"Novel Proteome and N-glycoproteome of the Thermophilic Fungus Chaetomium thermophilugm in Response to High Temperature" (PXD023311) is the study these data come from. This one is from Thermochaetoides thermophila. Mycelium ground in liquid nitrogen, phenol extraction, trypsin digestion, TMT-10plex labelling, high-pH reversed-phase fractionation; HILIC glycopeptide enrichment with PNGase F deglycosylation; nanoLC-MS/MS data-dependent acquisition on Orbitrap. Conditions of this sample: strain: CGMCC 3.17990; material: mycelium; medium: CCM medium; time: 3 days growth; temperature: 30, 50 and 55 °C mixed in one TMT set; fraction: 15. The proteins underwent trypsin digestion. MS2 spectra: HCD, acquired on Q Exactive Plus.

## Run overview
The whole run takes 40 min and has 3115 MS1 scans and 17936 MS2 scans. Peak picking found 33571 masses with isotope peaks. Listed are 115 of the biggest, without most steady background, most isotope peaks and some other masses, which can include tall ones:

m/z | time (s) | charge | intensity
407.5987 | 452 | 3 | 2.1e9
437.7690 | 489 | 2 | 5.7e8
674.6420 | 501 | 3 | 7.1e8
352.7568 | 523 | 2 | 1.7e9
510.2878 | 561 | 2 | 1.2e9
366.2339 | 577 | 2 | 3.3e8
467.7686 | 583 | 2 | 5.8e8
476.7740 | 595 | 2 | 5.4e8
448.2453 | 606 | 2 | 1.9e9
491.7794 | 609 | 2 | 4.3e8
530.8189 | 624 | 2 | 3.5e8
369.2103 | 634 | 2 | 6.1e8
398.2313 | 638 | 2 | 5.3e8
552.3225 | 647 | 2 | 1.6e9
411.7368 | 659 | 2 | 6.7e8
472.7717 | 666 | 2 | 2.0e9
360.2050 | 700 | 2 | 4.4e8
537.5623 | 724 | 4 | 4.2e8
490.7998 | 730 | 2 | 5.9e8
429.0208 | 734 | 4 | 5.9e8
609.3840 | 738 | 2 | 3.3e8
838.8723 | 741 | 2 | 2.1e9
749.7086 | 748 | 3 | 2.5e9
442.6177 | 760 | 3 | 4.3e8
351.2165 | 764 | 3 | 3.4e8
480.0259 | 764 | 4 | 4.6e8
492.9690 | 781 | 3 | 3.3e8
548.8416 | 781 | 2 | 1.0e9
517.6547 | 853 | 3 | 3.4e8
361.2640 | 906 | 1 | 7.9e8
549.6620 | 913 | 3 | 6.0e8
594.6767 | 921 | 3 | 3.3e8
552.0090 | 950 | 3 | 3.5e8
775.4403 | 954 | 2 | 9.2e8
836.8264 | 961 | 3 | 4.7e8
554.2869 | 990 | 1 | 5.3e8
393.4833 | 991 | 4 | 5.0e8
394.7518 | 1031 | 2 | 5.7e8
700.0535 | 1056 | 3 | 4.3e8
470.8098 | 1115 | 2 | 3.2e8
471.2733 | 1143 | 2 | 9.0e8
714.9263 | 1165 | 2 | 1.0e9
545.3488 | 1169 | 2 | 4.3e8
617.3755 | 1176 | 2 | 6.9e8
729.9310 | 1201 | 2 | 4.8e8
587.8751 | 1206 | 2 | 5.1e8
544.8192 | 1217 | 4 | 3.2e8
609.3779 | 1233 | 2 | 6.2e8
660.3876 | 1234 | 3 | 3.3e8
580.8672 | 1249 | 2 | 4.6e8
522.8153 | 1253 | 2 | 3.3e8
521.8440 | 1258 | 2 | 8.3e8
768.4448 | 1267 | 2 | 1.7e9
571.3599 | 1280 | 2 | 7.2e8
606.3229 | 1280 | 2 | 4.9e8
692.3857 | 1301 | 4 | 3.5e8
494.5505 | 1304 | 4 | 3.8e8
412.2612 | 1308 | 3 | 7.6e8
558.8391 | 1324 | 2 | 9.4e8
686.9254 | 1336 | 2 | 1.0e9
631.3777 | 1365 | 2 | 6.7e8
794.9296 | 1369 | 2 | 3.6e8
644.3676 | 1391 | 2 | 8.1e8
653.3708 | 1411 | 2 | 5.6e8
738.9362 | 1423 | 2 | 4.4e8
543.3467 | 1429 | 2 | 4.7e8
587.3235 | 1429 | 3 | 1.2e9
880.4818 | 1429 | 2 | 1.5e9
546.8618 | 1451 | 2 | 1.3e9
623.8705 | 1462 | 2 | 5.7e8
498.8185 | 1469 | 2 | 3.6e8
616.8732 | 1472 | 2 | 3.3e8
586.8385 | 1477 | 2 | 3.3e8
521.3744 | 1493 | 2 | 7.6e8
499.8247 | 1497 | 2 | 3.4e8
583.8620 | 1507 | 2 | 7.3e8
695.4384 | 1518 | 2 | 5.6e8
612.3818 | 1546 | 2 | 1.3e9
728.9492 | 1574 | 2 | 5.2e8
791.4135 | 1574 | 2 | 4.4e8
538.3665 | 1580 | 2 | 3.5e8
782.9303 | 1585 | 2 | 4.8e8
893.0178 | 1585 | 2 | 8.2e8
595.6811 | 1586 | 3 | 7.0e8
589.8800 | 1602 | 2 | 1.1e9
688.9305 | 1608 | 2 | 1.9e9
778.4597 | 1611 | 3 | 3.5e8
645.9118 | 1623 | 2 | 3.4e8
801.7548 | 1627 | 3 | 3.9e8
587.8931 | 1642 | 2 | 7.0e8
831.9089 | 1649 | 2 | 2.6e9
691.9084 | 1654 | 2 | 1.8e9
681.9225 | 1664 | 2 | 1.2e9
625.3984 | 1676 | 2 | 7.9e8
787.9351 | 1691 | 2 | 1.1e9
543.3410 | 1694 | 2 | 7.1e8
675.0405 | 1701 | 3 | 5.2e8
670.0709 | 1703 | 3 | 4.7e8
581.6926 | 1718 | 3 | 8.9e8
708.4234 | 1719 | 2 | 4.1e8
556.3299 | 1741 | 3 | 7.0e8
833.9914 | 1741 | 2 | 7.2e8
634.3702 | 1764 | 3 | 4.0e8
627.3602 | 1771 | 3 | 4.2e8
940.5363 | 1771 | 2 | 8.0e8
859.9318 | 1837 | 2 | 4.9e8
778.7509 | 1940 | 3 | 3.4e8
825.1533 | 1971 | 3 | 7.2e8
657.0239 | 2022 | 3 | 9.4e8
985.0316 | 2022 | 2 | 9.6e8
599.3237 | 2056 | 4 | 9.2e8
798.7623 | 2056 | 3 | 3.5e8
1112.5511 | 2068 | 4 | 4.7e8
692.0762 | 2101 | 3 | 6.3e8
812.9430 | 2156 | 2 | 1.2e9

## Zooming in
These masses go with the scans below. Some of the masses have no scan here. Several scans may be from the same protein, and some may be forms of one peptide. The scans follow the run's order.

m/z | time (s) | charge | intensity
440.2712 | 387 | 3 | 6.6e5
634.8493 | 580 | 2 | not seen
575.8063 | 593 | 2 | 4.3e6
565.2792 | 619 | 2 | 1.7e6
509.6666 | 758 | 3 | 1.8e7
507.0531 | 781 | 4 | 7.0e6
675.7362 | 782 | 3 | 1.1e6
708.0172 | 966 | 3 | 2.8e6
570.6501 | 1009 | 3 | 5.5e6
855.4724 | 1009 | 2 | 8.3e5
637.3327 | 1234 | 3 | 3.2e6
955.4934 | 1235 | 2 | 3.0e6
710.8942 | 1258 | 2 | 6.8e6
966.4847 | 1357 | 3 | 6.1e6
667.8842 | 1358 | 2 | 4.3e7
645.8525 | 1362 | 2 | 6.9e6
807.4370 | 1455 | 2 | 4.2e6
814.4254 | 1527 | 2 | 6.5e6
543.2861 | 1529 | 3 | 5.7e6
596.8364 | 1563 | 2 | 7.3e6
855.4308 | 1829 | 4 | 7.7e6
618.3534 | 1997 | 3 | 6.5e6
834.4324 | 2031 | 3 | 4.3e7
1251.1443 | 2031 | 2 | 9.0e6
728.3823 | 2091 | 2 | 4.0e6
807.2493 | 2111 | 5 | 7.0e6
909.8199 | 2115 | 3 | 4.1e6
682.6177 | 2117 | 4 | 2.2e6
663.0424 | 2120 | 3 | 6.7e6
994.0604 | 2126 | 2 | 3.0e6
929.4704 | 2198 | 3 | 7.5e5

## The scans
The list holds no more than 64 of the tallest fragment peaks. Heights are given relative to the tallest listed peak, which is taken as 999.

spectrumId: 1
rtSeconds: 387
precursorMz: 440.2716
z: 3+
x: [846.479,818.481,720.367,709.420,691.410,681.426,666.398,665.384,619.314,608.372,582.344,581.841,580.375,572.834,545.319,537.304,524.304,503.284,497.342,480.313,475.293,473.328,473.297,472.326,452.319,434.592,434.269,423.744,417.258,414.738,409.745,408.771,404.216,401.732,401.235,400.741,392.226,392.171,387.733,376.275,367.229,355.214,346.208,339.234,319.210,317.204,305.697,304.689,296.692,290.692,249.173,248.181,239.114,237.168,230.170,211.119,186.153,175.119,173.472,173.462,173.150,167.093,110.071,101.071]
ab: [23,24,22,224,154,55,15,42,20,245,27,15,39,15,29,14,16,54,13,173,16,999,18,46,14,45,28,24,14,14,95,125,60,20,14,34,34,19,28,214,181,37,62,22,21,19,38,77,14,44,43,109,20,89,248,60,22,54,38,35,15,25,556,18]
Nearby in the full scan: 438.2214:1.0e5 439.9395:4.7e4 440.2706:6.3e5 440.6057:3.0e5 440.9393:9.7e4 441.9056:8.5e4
Top candidate: not identified

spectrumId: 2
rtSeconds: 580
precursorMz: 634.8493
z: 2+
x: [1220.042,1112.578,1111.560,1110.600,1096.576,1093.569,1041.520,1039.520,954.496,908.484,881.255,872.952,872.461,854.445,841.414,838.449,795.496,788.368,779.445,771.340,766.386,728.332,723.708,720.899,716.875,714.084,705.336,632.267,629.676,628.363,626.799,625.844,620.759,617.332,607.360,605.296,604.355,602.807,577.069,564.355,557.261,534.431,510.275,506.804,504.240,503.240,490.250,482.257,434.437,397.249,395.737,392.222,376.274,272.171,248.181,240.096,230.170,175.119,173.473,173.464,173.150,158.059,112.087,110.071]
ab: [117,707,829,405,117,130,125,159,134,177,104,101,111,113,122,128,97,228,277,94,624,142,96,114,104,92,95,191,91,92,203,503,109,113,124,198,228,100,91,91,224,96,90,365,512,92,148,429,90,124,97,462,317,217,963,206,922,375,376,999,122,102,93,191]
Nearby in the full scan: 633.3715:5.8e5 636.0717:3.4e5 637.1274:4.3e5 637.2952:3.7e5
Top candidate: (+229.16)-MESQSTK(+229.16) (prob. 40%)
Labelled peaks:
- y1+, 376.27
- y3+, 564.36
- y5+, 779.45
- y6+, 908.48
- b2+, 490.25
- b4+, 705.34
- precursor-H2O++, 625.84
- cleaved tag, 230.17

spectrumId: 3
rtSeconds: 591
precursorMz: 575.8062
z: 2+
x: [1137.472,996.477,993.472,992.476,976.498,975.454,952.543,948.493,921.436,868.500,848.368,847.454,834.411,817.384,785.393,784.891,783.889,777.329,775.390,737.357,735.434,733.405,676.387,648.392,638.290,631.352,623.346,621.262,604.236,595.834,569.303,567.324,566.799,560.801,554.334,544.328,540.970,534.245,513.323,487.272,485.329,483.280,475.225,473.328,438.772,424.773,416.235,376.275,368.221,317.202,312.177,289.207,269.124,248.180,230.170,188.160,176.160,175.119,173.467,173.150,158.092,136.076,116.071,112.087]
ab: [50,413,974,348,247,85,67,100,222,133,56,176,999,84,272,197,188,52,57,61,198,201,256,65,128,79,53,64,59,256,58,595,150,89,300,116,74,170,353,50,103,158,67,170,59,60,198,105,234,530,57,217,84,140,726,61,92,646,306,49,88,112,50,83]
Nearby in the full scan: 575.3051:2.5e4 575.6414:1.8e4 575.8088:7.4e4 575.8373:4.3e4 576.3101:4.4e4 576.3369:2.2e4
Top candidate: (+229.16)-SPVYGNER (prob. 99%)
Labelled peaks:
- y1+, 175.12
- y4+, 475.23
- y5+, 638.29
- y6+, 737.36
- y7+, 834.41
- b1+, 317.20
- b3+, 513.32
- b4+, 676.39
- b5+, 733.41
- b6+, 847.45
- b7+, 976.50
- y1-NH3+, 158.09
- y5-NH3+, 621.26
- y7-NH3+, 817.38
- a1+, 289.21
- a3+, 485.33
- a4+, 648.39
- a7+, 948.49
- precursor-H2O++, 566.80
- imm(R-NH3), 112.09
- imm(Y), 136.08
- cleaved tag, 230.17

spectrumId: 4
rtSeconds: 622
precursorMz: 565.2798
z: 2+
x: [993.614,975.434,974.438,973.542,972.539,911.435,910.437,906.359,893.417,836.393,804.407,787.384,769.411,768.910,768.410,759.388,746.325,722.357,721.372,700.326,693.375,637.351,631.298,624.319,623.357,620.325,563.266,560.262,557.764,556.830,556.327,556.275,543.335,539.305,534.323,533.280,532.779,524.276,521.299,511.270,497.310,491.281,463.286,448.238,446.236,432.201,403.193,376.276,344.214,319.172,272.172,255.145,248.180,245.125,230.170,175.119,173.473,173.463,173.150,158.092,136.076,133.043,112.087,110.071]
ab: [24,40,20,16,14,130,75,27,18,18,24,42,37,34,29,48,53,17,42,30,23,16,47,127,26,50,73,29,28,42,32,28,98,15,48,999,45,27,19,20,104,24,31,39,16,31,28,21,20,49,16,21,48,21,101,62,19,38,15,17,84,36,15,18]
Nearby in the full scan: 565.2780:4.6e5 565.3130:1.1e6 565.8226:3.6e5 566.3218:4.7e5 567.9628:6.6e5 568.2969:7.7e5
Top candidate: (+229.16)-NFETM(+15.99)SR (prob. 90%)
Labelled peaks:
- y1+, 175.12
- b1+, 344.21
- b2+, 491.28
- b3+, 620.33
- b4+, 721.37
- y1-NH3+, 158.09
- y2-NH3+, 245.13
- y4-CH4SO+, 446.24
- b5-CH4SO+, 804.41
- a2+, 463.29
- a4+, 693.38
- precursor-CH4SO++, 533.28
- precursor-H2O++, 556.28
- imm(R-NH3), 112.09
- cleaved tag, 230.17

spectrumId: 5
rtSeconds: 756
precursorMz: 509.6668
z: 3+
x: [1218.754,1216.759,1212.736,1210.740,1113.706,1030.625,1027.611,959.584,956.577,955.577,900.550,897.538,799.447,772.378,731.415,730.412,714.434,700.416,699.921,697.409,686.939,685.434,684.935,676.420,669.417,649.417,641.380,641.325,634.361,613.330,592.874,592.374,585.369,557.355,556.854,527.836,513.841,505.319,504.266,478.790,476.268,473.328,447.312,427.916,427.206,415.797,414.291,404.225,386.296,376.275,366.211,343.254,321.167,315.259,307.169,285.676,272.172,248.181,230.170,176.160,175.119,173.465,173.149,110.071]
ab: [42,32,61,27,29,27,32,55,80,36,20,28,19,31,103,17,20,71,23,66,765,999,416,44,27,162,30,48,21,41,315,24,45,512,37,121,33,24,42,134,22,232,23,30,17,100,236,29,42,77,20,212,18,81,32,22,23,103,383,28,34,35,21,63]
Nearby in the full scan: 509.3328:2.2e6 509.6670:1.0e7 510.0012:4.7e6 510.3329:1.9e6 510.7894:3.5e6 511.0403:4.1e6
Top candidate: (+229.16)-LAPGEK(+229.16)PK(+229.16) (prob. 99%)
Labelled peaks:
- y1+, 376.28
- y2+, 473.33
- y3++, 415.80
- y6+, 1113.71
- y6++, 557.36
- y7++, 592.87
- b1+, 343.25
- b2+, 414.29
- b5+, 697.41
- b6++, 527.84
- a1+, 315.26
- a2+, 386.30
- a5+, 669.42
- int(PGEK(+229.16)), 641.38
- cleaved tag, 230.17

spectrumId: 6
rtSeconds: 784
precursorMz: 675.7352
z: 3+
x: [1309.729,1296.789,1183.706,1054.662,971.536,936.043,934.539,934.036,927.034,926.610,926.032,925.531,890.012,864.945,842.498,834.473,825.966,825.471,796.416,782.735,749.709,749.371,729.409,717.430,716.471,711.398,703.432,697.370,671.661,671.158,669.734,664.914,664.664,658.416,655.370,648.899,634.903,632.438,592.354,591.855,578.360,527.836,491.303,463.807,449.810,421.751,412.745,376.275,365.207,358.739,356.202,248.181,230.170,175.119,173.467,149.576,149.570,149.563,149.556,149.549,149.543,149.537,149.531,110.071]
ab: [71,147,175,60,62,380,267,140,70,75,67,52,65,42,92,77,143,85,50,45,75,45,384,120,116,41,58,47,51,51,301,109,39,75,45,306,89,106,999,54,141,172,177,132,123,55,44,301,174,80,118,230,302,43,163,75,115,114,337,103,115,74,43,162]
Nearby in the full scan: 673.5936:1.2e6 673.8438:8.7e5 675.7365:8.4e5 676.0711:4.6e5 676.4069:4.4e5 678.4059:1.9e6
Top candidate: (+229.16)-K(+229.16)EPIQEIHTDK(+229.16) (prob. 99%)
Labelled peaks:
- y1+, 376.28
- y2+, 491.30
- y3+, 592.35
- y4+, 729.41
- y4++, 365.21
- y5+, 842.50
- y5++, 421.75
- y6+, 971.54
- y9+, 1309.73
- y9++, 655.37
- b2+, 716.47
- b2++, 358.74
- b4+, 926.61
- b4++, 463.81
- b5+, 1054.66
- b5++, 527.84
- b6+, 1183.71
- b7+, 1296.79
- b7++, 648.90
- b8++, 717.43
- b10++, 825.47
- y4-H2O+, 711.40
- y4-H2O++, 356.20
- y5-H2O++, 412.75
- precursor-H2O+++, 669.73
- imm(H), 110.07
- cleaved tag, 230.17
- b10++ iso1, 825.97

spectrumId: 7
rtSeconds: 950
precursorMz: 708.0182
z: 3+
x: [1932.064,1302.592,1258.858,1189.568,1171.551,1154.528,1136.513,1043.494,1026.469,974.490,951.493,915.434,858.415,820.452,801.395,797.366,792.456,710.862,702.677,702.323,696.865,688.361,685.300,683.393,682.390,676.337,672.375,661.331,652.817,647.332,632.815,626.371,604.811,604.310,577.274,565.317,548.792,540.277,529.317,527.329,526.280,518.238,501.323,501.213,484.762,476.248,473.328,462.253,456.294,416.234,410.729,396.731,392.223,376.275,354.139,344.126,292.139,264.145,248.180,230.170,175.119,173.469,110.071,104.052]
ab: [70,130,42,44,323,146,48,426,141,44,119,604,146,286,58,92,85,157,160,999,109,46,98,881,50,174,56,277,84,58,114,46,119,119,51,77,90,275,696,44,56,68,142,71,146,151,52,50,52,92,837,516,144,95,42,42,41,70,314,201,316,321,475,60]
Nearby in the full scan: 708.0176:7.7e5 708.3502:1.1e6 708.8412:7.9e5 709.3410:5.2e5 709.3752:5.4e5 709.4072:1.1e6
Top candidate: (+229.16)-EGIPGHMQQGGVPSPMDR (prob. 99%)
Labelled peaks:
- y1+, 175.12
- y4+, 518.24
- y6+, 702.32
- y7+, 801.40
- y8+, 858.42
- y9+, 915.43
- y10+, 1043.49
- y11+, 1171.55
- y12+, 1302.59
- y15++, 797.37
- b2+, 416.23
- b3+, 529.32
- b4+, 626.37
- b5+, 683.39
- b6+, 820.45
- b6++, 410.73
- b7+, 951.49
- b7++, 476.25
- b8++, 540.28
- b9++, 604.31
- b10++, 632.82
- b11++, 661.33
- b12++, 710.86
- y4-NH3+, 501.21
- y6-NH3+, 685.30
- y10-NH3+, 1026.47
- y11-NH3+, 1154.53
- y11-H2O++, 577.27
- b11-NH3++, 652.82
- a3+, 501.32
- a6+, 792.46
- int(PGH), 292.14
- int(PMD), 344.13
- imm(M), 104.05
- imm(H), 110.07
- cleaved tag, 230.17
- b9++ iso1, 604.81

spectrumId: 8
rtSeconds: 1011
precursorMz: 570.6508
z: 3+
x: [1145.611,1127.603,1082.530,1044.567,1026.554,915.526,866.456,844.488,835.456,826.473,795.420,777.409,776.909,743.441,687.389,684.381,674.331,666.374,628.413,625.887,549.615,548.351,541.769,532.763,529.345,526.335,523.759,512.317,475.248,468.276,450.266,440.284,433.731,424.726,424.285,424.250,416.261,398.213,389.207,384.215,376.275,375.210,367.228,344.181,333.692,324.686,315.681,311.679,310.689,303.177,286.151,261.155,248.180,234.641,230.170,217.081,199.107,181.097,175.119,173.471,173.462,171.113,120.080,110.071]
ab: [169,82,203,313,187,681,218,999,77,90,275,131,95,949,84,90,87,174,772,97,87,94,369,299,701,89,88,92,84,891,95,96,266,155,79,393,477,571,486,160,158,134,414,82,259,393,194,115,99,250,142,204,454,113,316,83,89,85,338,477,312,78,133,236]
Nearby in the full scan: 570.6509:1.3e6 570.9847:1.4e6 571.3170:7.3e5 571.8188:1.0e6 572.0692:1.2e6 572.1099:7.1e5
Top candidate: (+229.16)-HTPTEATDVLLQR (prob. 99%)
Labelled peaks:
- y1+, 175.12
- y2+, 303.18
- y3+, 416.26
- y4+, 529.35
- y5+, 628.41
- y6+, 743.44
- y7+, 844.49
- y8+, 915.53
- y9+, 1044.57
- y10+, 1145.61
- b1+, 367.23
- b2+, 468.28
- b2++, 234.64
- b4+, 666.37
- b4++, 333.69
- b5+, 795.42
- b5++, 398.21
- b6+, 866.46
- b6++, 433.73
- b8+, 1082.53
- b8++, 541.77
- y2-NH3+, 286.15
- y4-NH3+, 512.32
- y7-H2O+, 826.47
- y9-H2O+, 1026.55
- y10-H2O+, 1127.60
- b2-H2O+, 450.27
- b4-H2O++, 324.69
- b5-H2O+, 777.41
- b5-H2O++, 389.21
- b6-H2O++, 424.73
- b7-H2O++, 475.25
- b8-H2O++, 532.76
- a2+, 440.28
- int(TP-CO), 171.11
- int(TP-H2O), 181.10
- int(TP), 199.11
- int(TD), 217.08
- imm(H), 110.07
- cleaved tag, 230.17

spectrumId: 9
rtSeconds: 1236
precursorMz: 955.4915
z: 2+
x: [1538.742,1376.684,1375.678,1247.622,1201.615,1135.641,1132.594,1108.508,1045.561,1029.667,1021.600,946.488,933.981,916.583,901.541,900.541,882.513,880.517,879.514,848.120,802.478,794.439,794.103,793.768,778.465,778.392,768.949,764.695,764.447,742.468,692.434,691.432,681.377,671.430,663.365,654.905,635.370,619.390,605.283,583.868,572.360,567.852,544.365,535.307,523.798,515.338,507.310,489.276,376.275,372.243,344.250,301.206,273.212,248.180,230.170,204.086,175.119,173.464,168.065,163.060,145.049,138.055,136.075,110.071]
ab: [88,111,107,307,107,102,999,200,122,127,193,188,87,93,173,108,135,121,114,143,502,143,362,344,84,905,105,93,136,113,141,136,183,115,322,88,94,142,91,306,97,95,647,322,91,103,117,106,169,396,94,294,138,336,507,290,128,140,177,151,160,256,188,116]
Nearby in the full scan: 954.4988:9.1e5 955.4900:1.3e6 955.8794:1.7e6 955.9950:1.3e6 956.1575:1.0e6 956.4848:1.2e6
Top candidate: (+229.16)-AAYQN(+0.98)SGADTVISAVGR (prob. 99%)
Labelled peaks:
- y1+, 175.12
- y5+, 489.28
- y8+, 802.48
- y11+, 1045.56
- y12+, 1132.59
- y13+, 1247.62
- y14+, 1375.68
- y15+, 1538.74
- b1+, 301.21
- b2+, 372.24
- b3+, 535.31
- b4+, 663.37
- b5+, 778.39
- b9+, 1108.51
- a1+, 273.21
- a2+, 344.25
- a3+, 507.31
- a4+, 635.37
- precursor-H2O++, 946.49
- imm(Y), 136.08
- cleaved tag, 230.17
- y14+ iso1, 1376.68

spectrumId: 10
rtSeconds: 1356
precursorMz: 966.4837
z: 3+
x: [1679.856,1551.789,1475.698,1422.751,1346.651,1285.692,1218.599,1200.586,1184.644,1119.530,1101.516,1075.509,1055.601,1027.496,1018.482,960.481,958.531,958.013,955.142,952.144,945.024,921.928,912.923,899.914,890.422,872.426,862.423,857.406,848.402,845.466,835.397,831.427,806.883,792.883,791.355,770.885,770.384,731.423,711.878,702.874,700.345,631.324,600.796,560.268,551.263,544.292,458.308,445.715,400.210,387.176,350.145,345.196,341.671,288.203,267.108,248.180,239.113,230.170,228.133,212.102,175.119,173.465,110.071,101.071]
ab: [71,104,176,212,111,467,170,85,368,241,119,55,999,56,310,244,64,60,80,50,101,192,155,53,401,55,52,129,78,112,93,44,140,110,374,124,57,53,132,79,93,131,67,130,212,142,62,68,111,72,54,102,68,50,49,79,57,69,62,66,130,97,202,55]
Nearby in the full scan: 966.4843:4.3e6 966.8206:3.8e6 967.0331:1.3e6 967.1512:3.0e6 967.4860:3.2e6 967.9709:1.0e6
Top candidate: (+229.16)-DAGASC(+57.02)VQTVQEHTEPINC(+57.02)IAVLR (prob. 99%)
Labelled peaks:
- y1+, 175.12
- y2+, 288.20
- y4+, 458.31
- y6+, 731.42
- y7+, 845.47
- y9+, 1055.60
- y10+, 1184.64
- y11+, 1285.69
- y12+, 1422.75
- y12++, 711.88
- y13+, 1551.79
- y14+, 1679.86
- b1+, 345.20
- b4+, 544.29
- b5+, 631.32
- b6+, 791.36
- b7+, 890.42
- b8+, 1018.48
- b9+, 1119.53
- b10+, 1218.60
- b11+, 1346.65
- b12+, 1475.70
- b13++, 806.88
- b14++, 857.41
- b15++, 921.93
- y12-H2O++, 702.87
- y14-H2O++, 831.43
- b9-H2O+, 1101.52
- b10-H2O+, 1200.59
- b14-H2O++, 848.40
- b15-H2O++, 912.92
- b18-NH3++, 1075.51
- a7+, 862.42
- precursor-H2O+++, 960.48
- int(VQ), 228.13
- int(HT), 239.11
- int(EH), 267.11
- imm(Q), 101.07
- imm(H), 110.07
- cleaved tag, 230.17

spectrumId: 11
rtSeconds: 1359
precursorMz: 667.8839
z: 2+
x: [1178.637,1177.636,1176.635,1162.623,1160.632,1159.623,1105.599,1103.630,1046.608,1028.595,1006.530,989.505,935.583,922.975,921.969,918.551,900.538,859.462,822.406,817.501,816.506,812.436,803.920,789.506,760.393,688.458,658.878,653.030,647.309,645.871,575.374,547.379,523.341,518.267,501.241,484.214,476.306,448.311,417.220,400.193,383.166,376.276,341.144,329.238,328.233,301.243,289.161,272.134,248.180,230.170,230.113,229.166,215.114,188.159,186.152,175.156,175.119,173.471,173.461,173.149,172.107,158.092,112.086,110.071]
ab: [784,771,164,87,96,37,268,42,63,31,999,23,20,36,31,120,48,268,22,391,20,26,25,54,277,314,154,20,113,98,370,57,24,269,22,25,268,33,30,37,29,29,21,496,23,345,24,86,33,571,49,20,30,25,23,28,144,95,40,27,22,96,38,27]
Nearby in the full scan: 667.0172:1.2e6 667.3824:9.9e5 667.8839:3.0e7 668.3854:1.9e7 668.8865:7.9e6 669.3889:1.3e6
Top candidate: (+229.16)-VFVIETQGGR (prob. 99%)
Labelled peaks:
- y1+, 175.12
- y3+, 289.16
- y4+, 417.22
- y5+, 518.27
- y6+, 647.31
- y7+, 760.39
- y8+, 859.46
- y9+, 1006.53
- b1+, 329.24
- b2+, 476.31
- b3+, 575.37
- b4+, 688.46
- b5+, 817.50
- b6+, 918.55
- b7+, 1046.61
- b8+, 1103.63
- y1-NH3+, 158.09
- y2-NH3+, 215.11
- y3-NH3+, 272.13
- y4-NH3+, 400.19
- y5-NH3+, 501.24
- y9-NH3+, 989.51
- b6-H2O+, 900.54
- b7-H2O+, 1028.60
- a1+, 301.24
- a2+, 448.31
- a3+, 547.38
- a5+, 789.51
- precursor-H2O++, 658.88
- int(TQ), 230.11
- imm(R-NH3), 112.09
- cleaved tag, 230.17

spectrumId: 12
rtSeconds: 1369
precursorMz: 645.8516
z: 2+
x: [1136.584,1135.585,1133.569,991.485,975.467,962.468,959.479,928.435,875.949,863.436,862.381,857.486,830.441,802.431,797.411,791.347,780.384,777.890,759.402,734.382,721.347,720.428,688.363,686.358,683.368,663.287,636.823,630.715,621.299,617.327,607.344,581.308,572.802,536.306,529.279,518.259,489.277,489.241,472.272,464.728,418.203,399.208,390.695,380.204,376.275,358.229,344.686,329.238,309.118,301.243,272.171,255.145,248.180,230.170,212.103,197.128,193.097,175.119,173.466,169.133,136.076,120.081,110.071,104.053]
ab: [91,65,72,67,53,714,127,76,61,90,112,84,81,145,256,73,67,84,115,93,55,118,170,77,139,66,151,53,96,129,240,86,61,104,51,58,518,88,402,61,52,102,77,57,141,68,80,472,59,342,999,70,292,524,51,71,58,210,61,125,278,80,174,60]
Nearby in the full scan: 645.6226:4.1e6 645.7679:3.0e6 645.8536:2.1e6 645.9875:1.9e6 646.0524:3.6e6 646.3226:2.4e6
Top candidate: (+229.16)-VPGFGN(+0.98)GLGSR (prob. 30%)
Labelled peaks:
- y1+, 175.12
- y5+, 489.28
- y10+, 962.47
- b1+, 329.24
- b6+, 802.43
- a1+, 301.24
- imm(F), 120.08
- cleaved tag, 230.17

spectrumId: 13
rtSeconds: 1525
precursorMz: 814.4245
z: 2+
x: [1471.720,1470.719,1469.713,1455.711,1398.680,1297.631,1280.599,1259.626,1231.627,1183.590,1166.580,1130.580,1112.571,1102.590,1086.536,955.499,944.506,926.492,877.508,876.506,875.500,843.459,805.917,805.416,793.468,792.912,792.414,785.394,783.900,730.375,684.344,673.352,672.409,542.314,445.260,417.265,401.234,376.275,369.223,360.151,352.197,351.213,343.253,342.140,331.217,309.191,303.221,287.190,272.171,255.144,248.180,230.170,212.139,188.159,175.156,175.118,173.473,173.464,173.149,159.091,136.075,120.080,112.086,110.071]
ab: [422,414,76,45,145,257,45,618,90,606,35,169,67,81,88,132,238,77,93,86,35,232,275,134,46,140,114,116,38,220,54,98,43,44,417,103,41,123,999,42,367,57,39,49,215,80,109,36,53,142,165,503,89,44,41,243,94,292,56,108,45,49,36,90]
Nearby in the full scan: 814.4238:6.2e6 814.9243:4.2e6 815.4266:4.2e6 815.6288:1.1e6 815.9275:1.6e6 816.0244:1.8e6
Top candidate: (+229.16)-TNPMGITWEPPR (prob. 99%)
Labelled peaks:
- y1+, 175.12
- y2+, 272.17
- y3+, 369.22
- y5+, 684.34
- y6+, 785.39
- y8+, 955.50
- y9+, 1086.54
- y10+, 1183.59
- y11+, 1297.63
- b1+, 331.22
- b2+, 445.26
- b3+, 542.31
- b4+, 673.35
- b5+, 730.38
- b6+, 843.46
- b7+, 944.51
- b8+, 1130.58
- b9+, 1259.63
- y2-NH3+, 255.14
- y3-H2O+, 351.21
- y3-NH3+, 352.20
- y11-NH3+, 1280.60
- b7-H2O+, 926.49
- b8-H2O+, 1112.57
- a1+, 303.22
- a2+, 417.27
- a8+, 1102.59
- a9+, 1231.63
- precursor-H2O++, 805.42
- precursor-NH3++, 805.92
- imm(R-NH3), 112.09
- imm(W), 159.09
- cleaved tag, 230.17

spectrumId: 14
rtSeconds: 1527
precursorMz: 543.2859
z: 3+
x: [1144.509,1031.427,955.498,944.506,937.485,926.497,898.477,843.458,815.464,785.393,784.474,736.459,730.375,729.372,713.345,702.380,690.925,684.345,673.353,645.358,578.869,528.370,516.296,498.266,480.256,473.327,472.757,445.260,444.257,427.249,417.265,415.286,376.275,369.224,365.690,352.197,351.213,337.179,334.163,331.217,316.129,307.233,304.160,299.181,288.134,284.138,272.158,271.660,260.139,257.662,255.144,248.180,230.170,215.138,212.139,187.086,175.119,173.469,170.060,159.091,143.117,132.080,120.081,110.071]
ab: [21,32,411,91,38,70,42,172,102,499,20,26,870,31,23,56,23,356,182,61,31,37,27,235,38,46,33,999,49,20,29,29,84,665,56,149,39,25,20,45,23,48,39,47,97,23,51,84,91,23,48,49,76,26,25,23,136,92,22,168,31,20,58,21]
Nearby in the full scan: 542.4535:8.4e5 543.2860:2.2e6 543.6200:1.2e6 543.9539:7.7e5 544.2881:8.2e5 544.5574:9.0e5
The same neutral mass as scan 13, in a different charge state and at about the same time. Shared peaks include that scan's b5+, b6+, b7+, y1+, y3+, y5+, y6+ and y8+.
Top candidate: (+229.16)-TNPMGITWEPPR (prob. 99%)
Labelled peaks:
- y1+, 175.12
- y3+, 369.22
- y4+, 498.27
- y5+, 684.35
- y6+, 785.39
- y7+, 898.48
- y8+, 955.50
- b1+, 331.22
- b2+, 445.26
- b4+, 673.35
- b5+, 730.38
- b6+, 843.46
- b7+, 944.51
- y2-NH3+, 255.14
- y3-H2O+, 351.21
- y3-NH3+, 352.20
- y4-H2O+, 480.26
- y5-NH3++, 334.16
- y8-H2O+, 937.49
- b2-H2O+, 427.25
- b5-NH3+, 713.35
- b7-H2O+, 926.50
- a2+, 417.27
- a4+, 645.36
- a5+, 702.38
- a6+, 815.46
- int(IT), 215.14
- int(TW-CO), 260.14
- int(GIT), 272.16
- int(TW), 288.13
- int(WE), 316.13
- imm(W), 159.09
- cleaved tag, 230.17

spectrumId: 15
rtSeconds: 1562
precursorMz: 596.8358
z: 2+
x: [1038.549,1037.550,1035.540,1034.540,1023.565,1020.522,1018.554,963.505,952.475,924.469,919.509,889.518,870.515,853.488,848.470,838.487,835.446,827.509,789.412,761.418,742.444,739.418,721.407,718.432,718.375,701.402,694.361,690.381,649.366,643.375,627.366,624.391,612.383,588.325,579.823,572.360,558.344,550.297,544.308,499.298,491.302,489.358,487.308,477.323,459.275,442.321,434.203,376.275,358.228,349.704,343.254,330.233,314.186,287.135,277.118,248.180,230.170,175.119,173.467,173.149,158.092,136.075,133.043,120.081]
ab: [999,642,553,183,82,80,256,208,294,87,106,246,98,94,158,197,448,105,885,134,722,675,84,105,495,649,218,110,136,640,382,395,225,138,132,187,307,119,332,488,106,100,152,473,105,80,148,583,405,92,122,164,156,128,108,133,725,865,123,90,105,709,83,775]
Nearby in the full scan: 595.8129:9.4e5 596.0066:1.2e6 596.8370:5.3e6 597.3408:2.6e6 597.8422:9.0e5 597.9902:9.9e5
Top candidate: (+229.16)-QWVVFER (prob. 99%)
Labelled peaks:
- y1+, 175.12
- y4+, 550.30
- y5+, 649.37
- y6+, 835.45
- b1+, 358.23
- b2+, 544.31
- b3+, 643.38
- b4+, 742.44
- b5+, 889.52
- b6+, 1018.55
- y1-NH3+, 158.09
- y2-NH3+, 287.14
- y3-NH3+, 434.20
- a1+, 330.23
- precursor-NH3++, 588.33
- imm(F), 120.08
- cleaved tag, 230.17

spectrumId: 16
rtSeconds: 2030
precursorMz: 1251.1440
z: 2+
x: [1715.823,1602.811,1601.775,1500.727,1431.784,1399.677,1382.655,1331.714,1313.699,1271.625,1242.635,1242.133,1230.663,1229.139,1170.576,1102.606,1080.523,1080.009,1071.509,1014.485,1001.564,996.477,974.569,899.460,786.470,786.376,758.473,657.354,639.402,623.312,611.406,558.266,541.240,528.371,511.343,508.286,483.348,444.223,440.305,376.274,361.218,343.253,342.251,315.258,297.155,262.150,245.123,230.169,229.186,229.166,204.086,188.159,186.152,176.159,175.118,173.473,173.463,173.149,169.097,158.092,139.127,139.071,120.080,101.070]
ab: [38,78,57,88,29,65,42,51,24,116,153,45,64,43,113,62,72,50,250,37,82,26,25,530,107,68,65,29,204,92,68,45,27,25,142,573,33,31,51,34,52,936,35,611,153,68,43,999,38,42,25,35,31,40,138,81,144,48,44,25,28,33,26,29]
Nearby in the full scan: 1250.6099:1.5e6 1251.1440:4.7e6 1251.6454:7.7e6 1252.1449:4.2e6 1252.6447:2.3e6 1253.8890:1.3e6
Top candidate: (+229.16)-LPAQFNTTQTVGDLYDFVSR (prob. 99%)
Labelled peaks:
- y1+, 175.12
- y2+, 262.15
- y3+, 361.22
- y4+, 508.29
- y5+, 623.31
- y6+, 786.38
- y7+, 899.46
- y8+, 1014.49
- y9+, 1071.51
- y10+, 1170.58
- y11+, 1271.63
- y12+, 1399.68
- y13+, 1500.73
- y14+, 1601.78
- y15+, 1715.82
- b1+, 343.25
- b2+, 440.31
- b3+, 511.34
- b4+, 639.40
- b5+, 786.47
- b7+, 1001.56
- b8+, 1102.61
- b9+, 1230.66
- b10+, 1331.71
- y1-NH3+, 158.09
- y2-NH3+, 245.12
- y8-H2O+, 996.48
- y12-NH3+, 1382.66
- b10-H2O+, 1313.70
- a1+, 315.26
- a3+, 483.35
- a4+, 611.41
- a5+, 758.47
- precursor-H2O++, 1242.13
- precursor-NH3++, 1242.64
- int(PA), 169.10
- int(PAQ), 297.16
- int(PAQF), 444.22
- int(PAQFN), 558.27
- imm(Q), 101.07
- imm(F), 120.08
- cleaved tag, 230.17

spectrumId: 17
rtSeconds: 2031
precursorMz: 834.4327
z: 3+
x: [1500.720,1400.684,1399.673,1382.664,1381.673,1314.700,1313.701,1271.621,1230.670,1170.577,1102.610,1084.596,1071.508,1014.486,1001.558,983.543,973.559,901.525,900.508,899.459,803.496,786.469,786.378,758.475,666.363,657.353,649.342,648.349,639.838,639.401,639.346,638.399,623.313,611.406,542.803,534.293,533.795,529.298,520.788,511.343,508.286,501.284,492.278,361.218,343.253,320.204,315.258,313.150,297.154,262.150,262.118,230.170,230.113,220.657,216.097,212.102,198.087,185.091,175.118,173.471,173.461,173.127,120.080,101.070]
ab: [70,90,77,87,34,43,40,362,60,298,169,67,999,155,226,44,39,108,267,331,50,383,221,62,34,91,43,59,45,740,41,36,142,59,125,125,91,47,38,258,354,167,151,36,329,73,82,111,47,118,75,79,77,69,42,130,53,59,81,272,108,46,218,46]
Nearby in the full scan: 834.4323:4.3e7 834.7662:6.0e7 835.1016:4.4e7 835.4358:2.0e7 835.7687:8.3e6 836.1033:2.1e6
Same neutral mass as scan 16, at another charge and at about the same time. Shared peaks include scan 16's y6+, y7+, y8+, y9+, y10+, y11+, y12+ and y13+.
Top candidate: (+229.16)-LPAQFNTTQTVGDLYDFVSR (prob. 99%)
Labelled peaks:
- y1+, 175.12
- y2+, 262.15
- y3+, 361.22
- y4+, 508.29
- y5+, 623.31
- y6+, 786.38
- y7+, 899.46
- y8+, 1014.49
- y9+, 1071.51
- y10+, 1170.58
- y11+, 1271.62
- y12+, 1399.67
- y13+, 1500.72
- b1+, 343.25
- b3+, 511.34
- b4+, 639.40
- b5+, 786.47
- b6+, 900.51
- b7+, 1001.56
- b8+, 1102.61
- b9+, 1230.67
- y12-H2O+, 1381.67
- y12-NH3+, 1382.66
- b7-H2O+, 983.54
- b8-H2O+, 1084.60
- b10-H2O+, 1313.70
- a1+, 315.26
- a4+, 611.41
- a5+, 758.48
- a7+, 973.56
- int(NT-H2O), 198.09
- int(TQ-H2O), 212.10
- int(NT), 216.10
- int(TQ), 230.11
- int(FN), 262.12
- int(PAQ), 297.15
- imm(Q), 101.07
- imm(F), 120.08
- cleaved tag, 230.17
- b10-H2O+ iso1, 1314.70
- y12+ iso1, 1400.68

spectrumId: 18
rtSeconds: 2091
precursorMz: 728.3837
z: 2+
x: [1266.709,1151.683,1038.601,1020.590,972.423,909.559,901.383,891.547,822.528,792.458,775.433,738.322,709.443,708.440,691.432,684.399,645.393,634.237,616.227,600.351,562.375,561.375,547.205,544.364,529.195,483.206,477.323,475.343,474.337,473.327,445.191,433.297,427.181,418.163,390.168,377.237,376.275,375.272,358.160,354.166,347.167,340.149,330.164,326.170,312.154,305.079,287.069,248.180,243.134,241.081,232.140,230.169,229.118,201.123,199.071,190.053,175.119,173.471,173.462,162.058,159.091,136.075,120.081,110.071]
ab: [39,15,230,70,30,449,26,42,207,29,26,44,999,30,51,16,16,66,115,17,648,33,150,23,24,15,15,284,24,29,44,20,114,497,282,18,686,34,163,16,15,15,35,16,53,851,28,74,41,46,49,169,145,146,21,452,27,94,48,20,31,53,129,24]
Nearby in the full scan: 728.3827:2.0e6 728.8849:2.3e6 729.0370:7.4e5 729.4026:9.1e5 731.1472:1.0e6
Top candidate: (+42.01)-M(+15.99)DLESLFSVK(+229.16) (prob. 99%)
Labelled peaks:
- y1+, 376.28
- y2+, 475.34
- y3+, 562.38
- y4+, 709.44
- y5+, 822.53
- y6+, 909.56
- y7+, 1038.60
- y8+, 1151.68
- y9+, 1266.71
- b1+, 190.05
- b2+, 305.08
- b3+, 418.16
- b4+, 547.21
- b5+, 634.24
- y3-H2O+, 544.36
- y4-H2O+, 691.43
- y6-H2O+, 891.55
- y7-H2O+, 1020.59
- b2-CH4SO+, 241.08
- b2-H2O+, 287.07
- b3-CH4SO+, 354.17
- b4-CH4SO+, 483.21
- b4-H2O+, 529.20
- b5-H2O+, 616.23
- a1+, 162.06
- a3+, 390.17
- int(SL), 201.12
- int(DL), 229.12
- int(LE), 243.13
- int(LES-H2O), 312.15
- int(LES), 330.16
- int(DLE-H2O), 340.15
- int(DLE), 358.16
- int(DLES), 445.19
- imm(F), 120.08
- cleaved tag, 230.17

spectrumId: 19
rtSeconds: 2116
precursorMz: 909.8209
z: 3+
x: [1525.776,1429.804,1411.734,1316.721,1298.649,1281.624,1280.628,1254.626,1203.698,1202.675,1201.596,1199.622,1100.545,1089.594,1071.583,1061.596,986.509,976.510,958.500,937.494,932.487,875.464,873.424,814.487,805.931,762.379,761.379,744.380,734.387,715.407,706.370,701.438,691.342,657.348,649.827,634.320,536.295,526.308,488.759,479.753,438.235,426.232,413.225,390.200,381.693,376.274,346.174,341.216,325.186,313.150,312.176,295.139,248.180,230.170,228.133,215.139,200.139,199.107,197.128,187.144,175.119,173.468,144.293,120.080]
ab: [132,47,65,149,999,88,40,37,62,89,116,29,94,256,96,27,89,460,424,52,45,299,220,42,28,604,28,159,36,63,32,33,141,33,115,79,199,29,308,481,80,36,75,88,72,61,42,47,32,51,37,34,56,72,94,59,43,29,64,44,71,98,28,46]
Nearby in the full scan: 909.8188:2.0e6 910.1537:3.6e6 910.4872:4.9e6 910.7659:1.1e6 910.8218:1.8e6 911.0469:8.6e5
Top candidate: (+229.16)-C(+57.02)PFGAITIINLPTNLESMITHR (prob. 99%)
Labelled peaks:
- y1+, 175.12
- y2+, 312.18
- y3+, 413.23
- y4+, 526.31
- y5+, 657.35
- y6+, 744.38
- y7+, 873.42
- y8+, 986.51
- y9+, 1100.55
- y10+, 1201.60
- y11+, 1298.65
- y11++, 649.83
- y12+, 1411.73
- y12++, 706.37
- y13+, 1525.78
- b1+, 390.20
- b3+, 634.32
- b4+, 691.34
- b5+, 762.38
- b6+, 875.46
- b7+, 976.51
- b8+, 1089.59
- b9+, 1202.68
- b10+, 1316.72
- b11+, 1429.80
- y11-H2O+, 1280.63
- y11-NH3+, 1281.62
- b7-H2O+, 958.50
- b8-H2O+, 1071.58
- a5+, 734.39
- a8+, 1061.60
- int(IT-CO), 187.14
- int(IT-H2O), 197.13
- int(PT), 199.11
- int(IN-CO), 200.14
- int(IT), 215.14
- int(IN), 228.13
- int(PTN-H2O), 295.14
- int(PTN), 313.15
- int(NLP), 325.19
- int(IIN), 341.22
- int(NLPT), 426.23
- imm(F), 120.08
- cleaved tag, 230.17

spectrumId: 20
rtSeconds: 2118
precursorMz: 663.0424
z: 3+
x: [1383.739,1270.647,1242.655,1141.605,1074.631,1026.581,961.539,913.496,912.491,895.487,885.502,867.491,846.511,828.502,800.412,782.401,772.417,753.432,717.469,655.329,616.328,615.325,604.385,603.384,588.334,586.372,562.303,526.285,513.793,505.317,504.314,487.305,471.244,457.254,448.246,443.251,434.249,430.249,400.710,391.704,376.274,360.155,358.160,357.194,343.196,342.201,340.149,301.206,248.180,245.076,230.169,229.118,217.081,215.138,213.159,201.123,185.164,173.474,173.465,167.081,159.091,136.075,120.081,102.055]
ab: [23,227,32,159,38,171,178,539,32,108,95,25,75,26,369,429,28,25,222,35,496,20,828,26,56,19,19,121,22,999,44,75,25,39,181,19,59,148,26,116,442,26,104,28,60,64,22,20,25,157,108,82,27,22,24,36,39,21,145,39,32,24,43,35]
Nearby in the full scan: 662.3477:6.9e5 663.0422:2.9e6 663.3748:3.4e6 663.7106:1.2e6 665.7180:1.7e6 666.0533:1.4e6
Top candidate: (+229.16)-AEWPSLLDELVEK(+229.16) (prob. 99%)
Labelled peaks:
- y1+, 376.27
- y2+, 505.32
- y3+, 604.39
- y4+, 717.47
- y5+, 846.51
- y6+, 961.54
- y7+, 1074.63
- b1+, 301.21
- b2+, 430.25
- b3+, 616.33
- b5+, 800.41
- b6+, 913.50
- b7+, 1026.58
- b8+, 1141.61
- b9+, 1270.65
- b10+, 1383.74
- y2-H2O+, 487.31
- y3-H2O+, 586.37
- y5-H2O+, 828.50
- b5-H2O+, 782.40
- b6-H2O+, 895.49
- a3+, 588.33
- a5+, 772.42
- a6+, 885.50
- a9+, 1242.66
- int(LV-CO), 185.16
- int(SL), 201.12
- int(LV), 213.16
- int(DE-CO), 217.08
- int(LD), 229.12
- int(DE), 245.08
- int(LDE-H2O), 340.15
- int(LLD), 342.20
- int(LDE), 358.16
- int(LLDE), 471.24
- int(PSLLD), 526.29
- int(PSLLDE), 655.33
- imm(E), 102.06
- imm(W), 159.09
- cleaved tag, 230.17

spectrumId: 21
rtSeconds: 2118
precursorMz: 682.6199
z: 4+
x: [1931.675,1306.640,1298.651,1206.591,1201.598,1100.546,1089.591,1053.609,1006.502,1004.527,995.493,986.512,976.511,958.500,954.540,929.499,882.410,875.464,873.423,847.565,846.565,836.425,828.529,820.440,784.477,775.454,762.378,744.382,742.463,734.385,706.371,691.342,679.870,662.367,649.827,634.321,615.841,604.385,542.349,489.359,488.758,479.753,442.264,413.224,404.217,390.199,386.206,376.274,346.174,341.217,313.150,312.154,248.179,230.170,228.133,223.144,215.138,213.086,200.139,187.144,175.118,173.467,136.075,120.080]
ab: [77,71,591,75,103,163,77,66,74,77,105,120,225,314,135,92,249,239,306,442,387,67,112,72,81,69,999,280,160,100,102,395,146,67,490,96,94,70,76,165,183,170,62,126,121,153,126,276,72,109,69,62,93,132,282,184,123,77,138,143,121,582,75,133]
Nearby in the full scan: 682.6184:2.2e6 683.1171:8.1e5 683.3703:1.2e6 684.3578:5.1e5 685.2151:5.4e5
Same neutral mass as scan 19, in a different charge state and at about the same time. The peaks in common include scan 19's y6+, y7+, y8+, y9+, y10+, y11+, y11++ and y12++.
Top candidate: (+229.16)-C(+57.02)PFGAITIINLPTNLESMITHR (prob. 99%)
Labelled peaks:
- y1+, 175.12
- y3+, 413.22
- y6+, 744.38
- y7+, 873.42
- y8+, 986.51
- y9+, 1100.55
- y10+, 1201.60
- y11+, 1298.65
- y11++, 649.83
- y12++, 706.37
- b1+, 390.20
- b3+, 634.32
- b4+, 691.34
- b5+, 762.38
- b6+, 875.46
- b7+, 976.51
- b8+, 1089.59
- b7-H2O+, 958.50
- a5+, 734.39
- int(IT-CO), 187.14
- int(IN-CO), 200.14
- int(IT), 215.14
- int(IN), 228.13
- int(PTN), 313.15
- int(IIN), 341.22
- int(TIIN), 442.26
- imm(F), 120.08
- cleaved tag, 230.17

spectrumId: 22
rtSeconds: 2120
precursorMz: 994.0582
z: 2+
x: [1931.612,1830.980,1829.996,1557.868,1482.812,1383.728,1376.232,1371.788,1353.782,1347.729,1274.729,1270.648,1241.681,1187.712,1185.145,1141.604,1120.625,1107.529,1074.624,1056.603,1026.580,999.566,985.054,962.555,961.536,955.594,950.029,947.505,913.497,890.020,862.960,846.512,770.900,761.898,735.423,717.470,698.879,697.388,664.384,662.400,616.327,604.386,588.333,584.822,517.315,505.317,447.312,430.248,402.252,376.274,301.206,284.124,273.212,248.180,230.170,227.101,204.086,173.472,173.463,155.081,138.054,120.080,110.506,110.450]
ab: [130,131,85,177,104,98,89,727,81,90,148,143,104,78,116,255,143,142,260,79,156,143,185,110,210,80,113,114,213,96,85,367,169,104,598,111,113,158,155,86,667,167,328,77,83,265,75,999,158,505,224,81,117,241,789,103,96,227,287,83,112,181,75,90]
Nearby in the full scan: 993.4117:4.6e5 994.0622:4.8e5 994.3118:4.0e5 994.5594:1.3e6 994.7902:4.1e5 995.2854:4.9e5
The same neutral mass as scan 20, at another charge and at about the same time. Recurring here: scan 20's b10+, y1+, y2+, y3+, y4+, y5+, y6+ and y7+.
Top candidate: (+229.16)-AEWPSLLDELVEK(+229.16) (prob. 99%)
Labelled peaks:
- y1+, 376.27
- y2+, 505.32
- y3+, 604.39
- y4+, 717.47
- y5+, 846.51
- y6+, 961.54
- y7+, 1074.62
- y8+, 1187.71
- y9+, 1274.73
- y10+, 1371.79
- y11+, 1557.87
- b1+, 301.21
- b2+, 430.25
- b3+, 616.33
- b6+, 913.50
- b7+, 1026.58
- b8+, 1141.60
- b9+, 1270.65
- b10+, 1383.73
- b11+, 1482.81
- y7-H2O+, 1056.60
- y10-H2O+, 1353.78
- a1+, 273.21
- a2+, 402.25
- a3+, 588.33
- precursor-H2O++, 985.05
- cleaved tag, 230.17

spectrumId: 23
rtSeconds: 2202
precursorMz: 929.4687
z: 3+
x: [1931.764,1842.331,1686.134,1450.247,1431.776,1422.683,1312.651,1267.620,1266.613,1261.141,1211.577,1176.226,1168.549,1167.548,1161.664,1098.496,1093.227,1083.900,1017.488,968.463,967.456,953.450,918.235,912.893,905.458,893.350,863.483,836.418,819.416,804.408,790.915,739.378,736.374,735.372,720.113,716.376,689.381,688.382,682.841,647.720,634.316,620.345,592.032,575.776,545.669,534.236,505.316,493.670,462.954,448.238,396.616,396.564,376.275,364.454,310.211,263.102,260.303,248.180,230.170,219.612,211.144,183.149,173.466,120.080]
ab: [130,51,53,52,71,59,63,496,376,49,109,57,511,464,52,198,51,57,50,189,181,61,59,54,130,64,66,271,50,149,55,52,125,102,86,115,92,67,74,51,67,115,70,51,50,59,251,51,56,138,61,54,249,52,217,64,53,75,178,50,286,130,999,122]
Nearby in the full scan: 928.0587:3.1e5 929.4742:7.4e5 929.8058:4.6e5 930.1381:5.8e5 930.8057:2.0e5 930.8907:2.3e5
Top candidate: (+229.16)-W(+31.99)LQDTFDVPLVIMMTDDEK(+229.16) (prob. 90%)
Labelled peaks:
- y1+, 376.28
- y2+, 505.32
- y3+, 620.35
- y4+, 735.37
- y5+, 836.42
- y6+, 967.46
- y7+, 1098.50
- y8+, 1211.58
- b1+, 448.24
- b3+, 689.38
- b4+, 804.41
- b5+, 905.46
- b7+, 1167.55
- b8+, 1266.61
- int(VPL), 310.21
- imm(F), 120.08
- cleaved tag, 230.17
- y6+ iso1, 968.46
- b7+ iso1, 1168.55
- b8+ iso1, 1267.62

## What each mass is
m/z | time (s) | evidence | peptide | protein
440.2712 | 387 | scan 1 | no label | -
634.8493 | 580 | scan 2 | (+229.16)-MESQSTK(+229.16) (only a guess) | Mitochondrial inner membrane protein oxa1-like protein (G0SH89), if the peptide is right
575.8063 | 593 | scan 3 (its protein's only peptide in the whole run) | (+229.16)-SPVYGNER | 2-dehydropantoate 2-reductase-like protein (G0S190) (rests on one peptide)
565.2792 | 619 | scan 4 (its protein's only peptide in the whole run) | (+229.16)-NFETM(+15.99)SR | Uncharacterized protein (G0SI71) (rests on one peptide)
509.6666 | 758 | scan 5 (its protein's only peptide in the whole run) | (+229.16)-LAPGEK(+229.16)PK(+229.16) | Putative mitochondrial carnitine protein (G0S6R4) (rests on one peptide)
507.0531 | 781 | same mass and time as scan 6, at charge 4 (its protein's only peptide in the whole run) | (+229.16)-K(+229.16)EPIQEIHTDK(+229.16) | Flap endonuclease 1 (G0S2B5) (rests on one peptide)
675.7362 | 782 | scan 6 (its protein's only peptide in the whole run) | (+229.16)-K(+229.16)EPIQEIHTDK(+229.16) | Flap endonuclease 1 (G0S2B5) (rests on one peptide)
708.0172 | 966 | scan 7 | (+229.16)-EGIPGHMQQGGVPSPMDR | ATP-dependent 6-phosphofructokinase (G0S1R4)
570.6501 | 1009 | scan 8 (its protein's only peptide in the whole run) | (+229.16)-HTPTEATDVLLQR | MAGE domain-containing protein (G0S134) (rests on one peptide)
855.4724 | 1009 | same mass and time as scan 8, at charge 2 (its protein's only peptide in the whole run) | (+229.16)-HTPTEATDVLLQR | MAGE domain-containing protein (G0S134) (rests on one peptide)
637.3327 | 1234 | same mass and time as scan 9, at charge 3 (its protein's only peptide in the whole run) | (+229.16)-AAYQN(+0.98)SGADTVISAVGR | Reductase-like protein (G0SAD6) (rests on one peptide)
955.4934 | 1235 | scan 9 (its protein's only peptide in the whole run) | (+229.16)-AAYQN(+0.98)SGADTVISAVGR | Reductase-like protein (G0SAD6) (rests on one peptide)
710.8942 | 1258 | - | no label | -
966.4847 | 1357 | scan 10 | (+229.16)-DAGASC(+57.02)VQTVQEHTEPINC(+57.02)IAVLR | Elongator complex protein 2 (G0SE12)
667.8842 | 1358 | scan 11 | (+229.16)-VFVIETQGGR | ATP-dependent 6-phosphofructokinase (G0S1R4)
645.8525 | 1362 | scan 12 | (+229.16)-VPGFGN(+0.98)GLGSR (only a guess) | Elongator complex protein 2 (G0SE12), if the peptide is right
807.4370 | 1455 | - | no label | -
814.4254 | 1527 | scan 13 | (+229.16)-TNPMGITWEPPR | Mitochondrial inner membrane protein oxa1-like protein (G0SH89)
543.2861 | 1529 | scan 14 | (+229.16)-TNPMGITWEPPR | Mitochondrial inner membrane protein oxa1-like protein (G0SH89)
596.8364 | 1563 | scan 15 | (+229.16)-QWVVFER | Elongator complex protein 2 (G0SE12)
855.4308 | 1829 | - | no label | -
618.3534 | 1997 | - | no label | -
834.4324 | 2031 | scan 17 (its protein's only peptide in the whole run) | (+229.16)-LPAQFNTTQTVGDLYDFVSR | UBX domain-containing protein (G0SH90) (rests on one peptide)
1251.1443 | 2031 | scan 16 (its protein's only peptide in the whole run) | (+229.16)-LPAQFNTTQTVGDLYDFVSR | UBX domain-containing protein (G0SH90) (rests on one peptide)
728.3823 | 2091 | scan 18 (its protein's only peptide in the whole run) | (+42.01)-M(+15.99)DLESLFSVK(+229.16) | Reductase-like protein (G0SDF3) (rests on one peptide)
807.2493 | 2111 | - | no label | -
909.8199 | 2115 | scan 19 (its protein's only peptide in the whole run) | (+229.16)-C(+57.02)PFGAITIINLPTNLESMITHR | RLI1 (rests on one peptide)
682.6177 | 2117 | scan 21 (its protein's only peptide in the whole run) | (+229.16)-C(+57.02)PFGAITIINLPTNLESMITHR | RLI1 (rests on one peptide)
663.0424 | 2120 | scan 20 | (+229.16)-AEWPSLLDELVEK(+229.16) | ATP-dependent 6-phosphofructokinase (G0S1R4)
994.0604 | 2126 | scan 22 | (+229.16)-AEWPSLLDELVEK(+229.16) | ATP-dependent 6-phosphofructokinase (G0S1R4)
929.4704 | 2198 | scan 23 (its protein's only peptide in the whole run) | (+229.16)-W(+31.99)LQDTFDVPLVIMMTDDEK(+229.16) | Tryptophan--tRNA ligase, cytoplasmic (G0SFE5) (rests on one peptide)

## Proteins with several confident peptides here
- Scans 7, 11, 20 and 22: 3 peptides of ATP-dependent 6-phosphofructokinase (CTHT_0014530, G0S1R4, Chaetomium thermophilum). These scans cover residues 270-282, 721-730 and 814-831 of its 936 residues.
- Scans 10 and 15: 2 peptides of Elongator complex protein 2 (CTHT_0062040, G0SE12, Chaetomium thermophilum). These scans cover residues 99-122 and 676-682 of its 858 residues. Scan 12 may belong here too.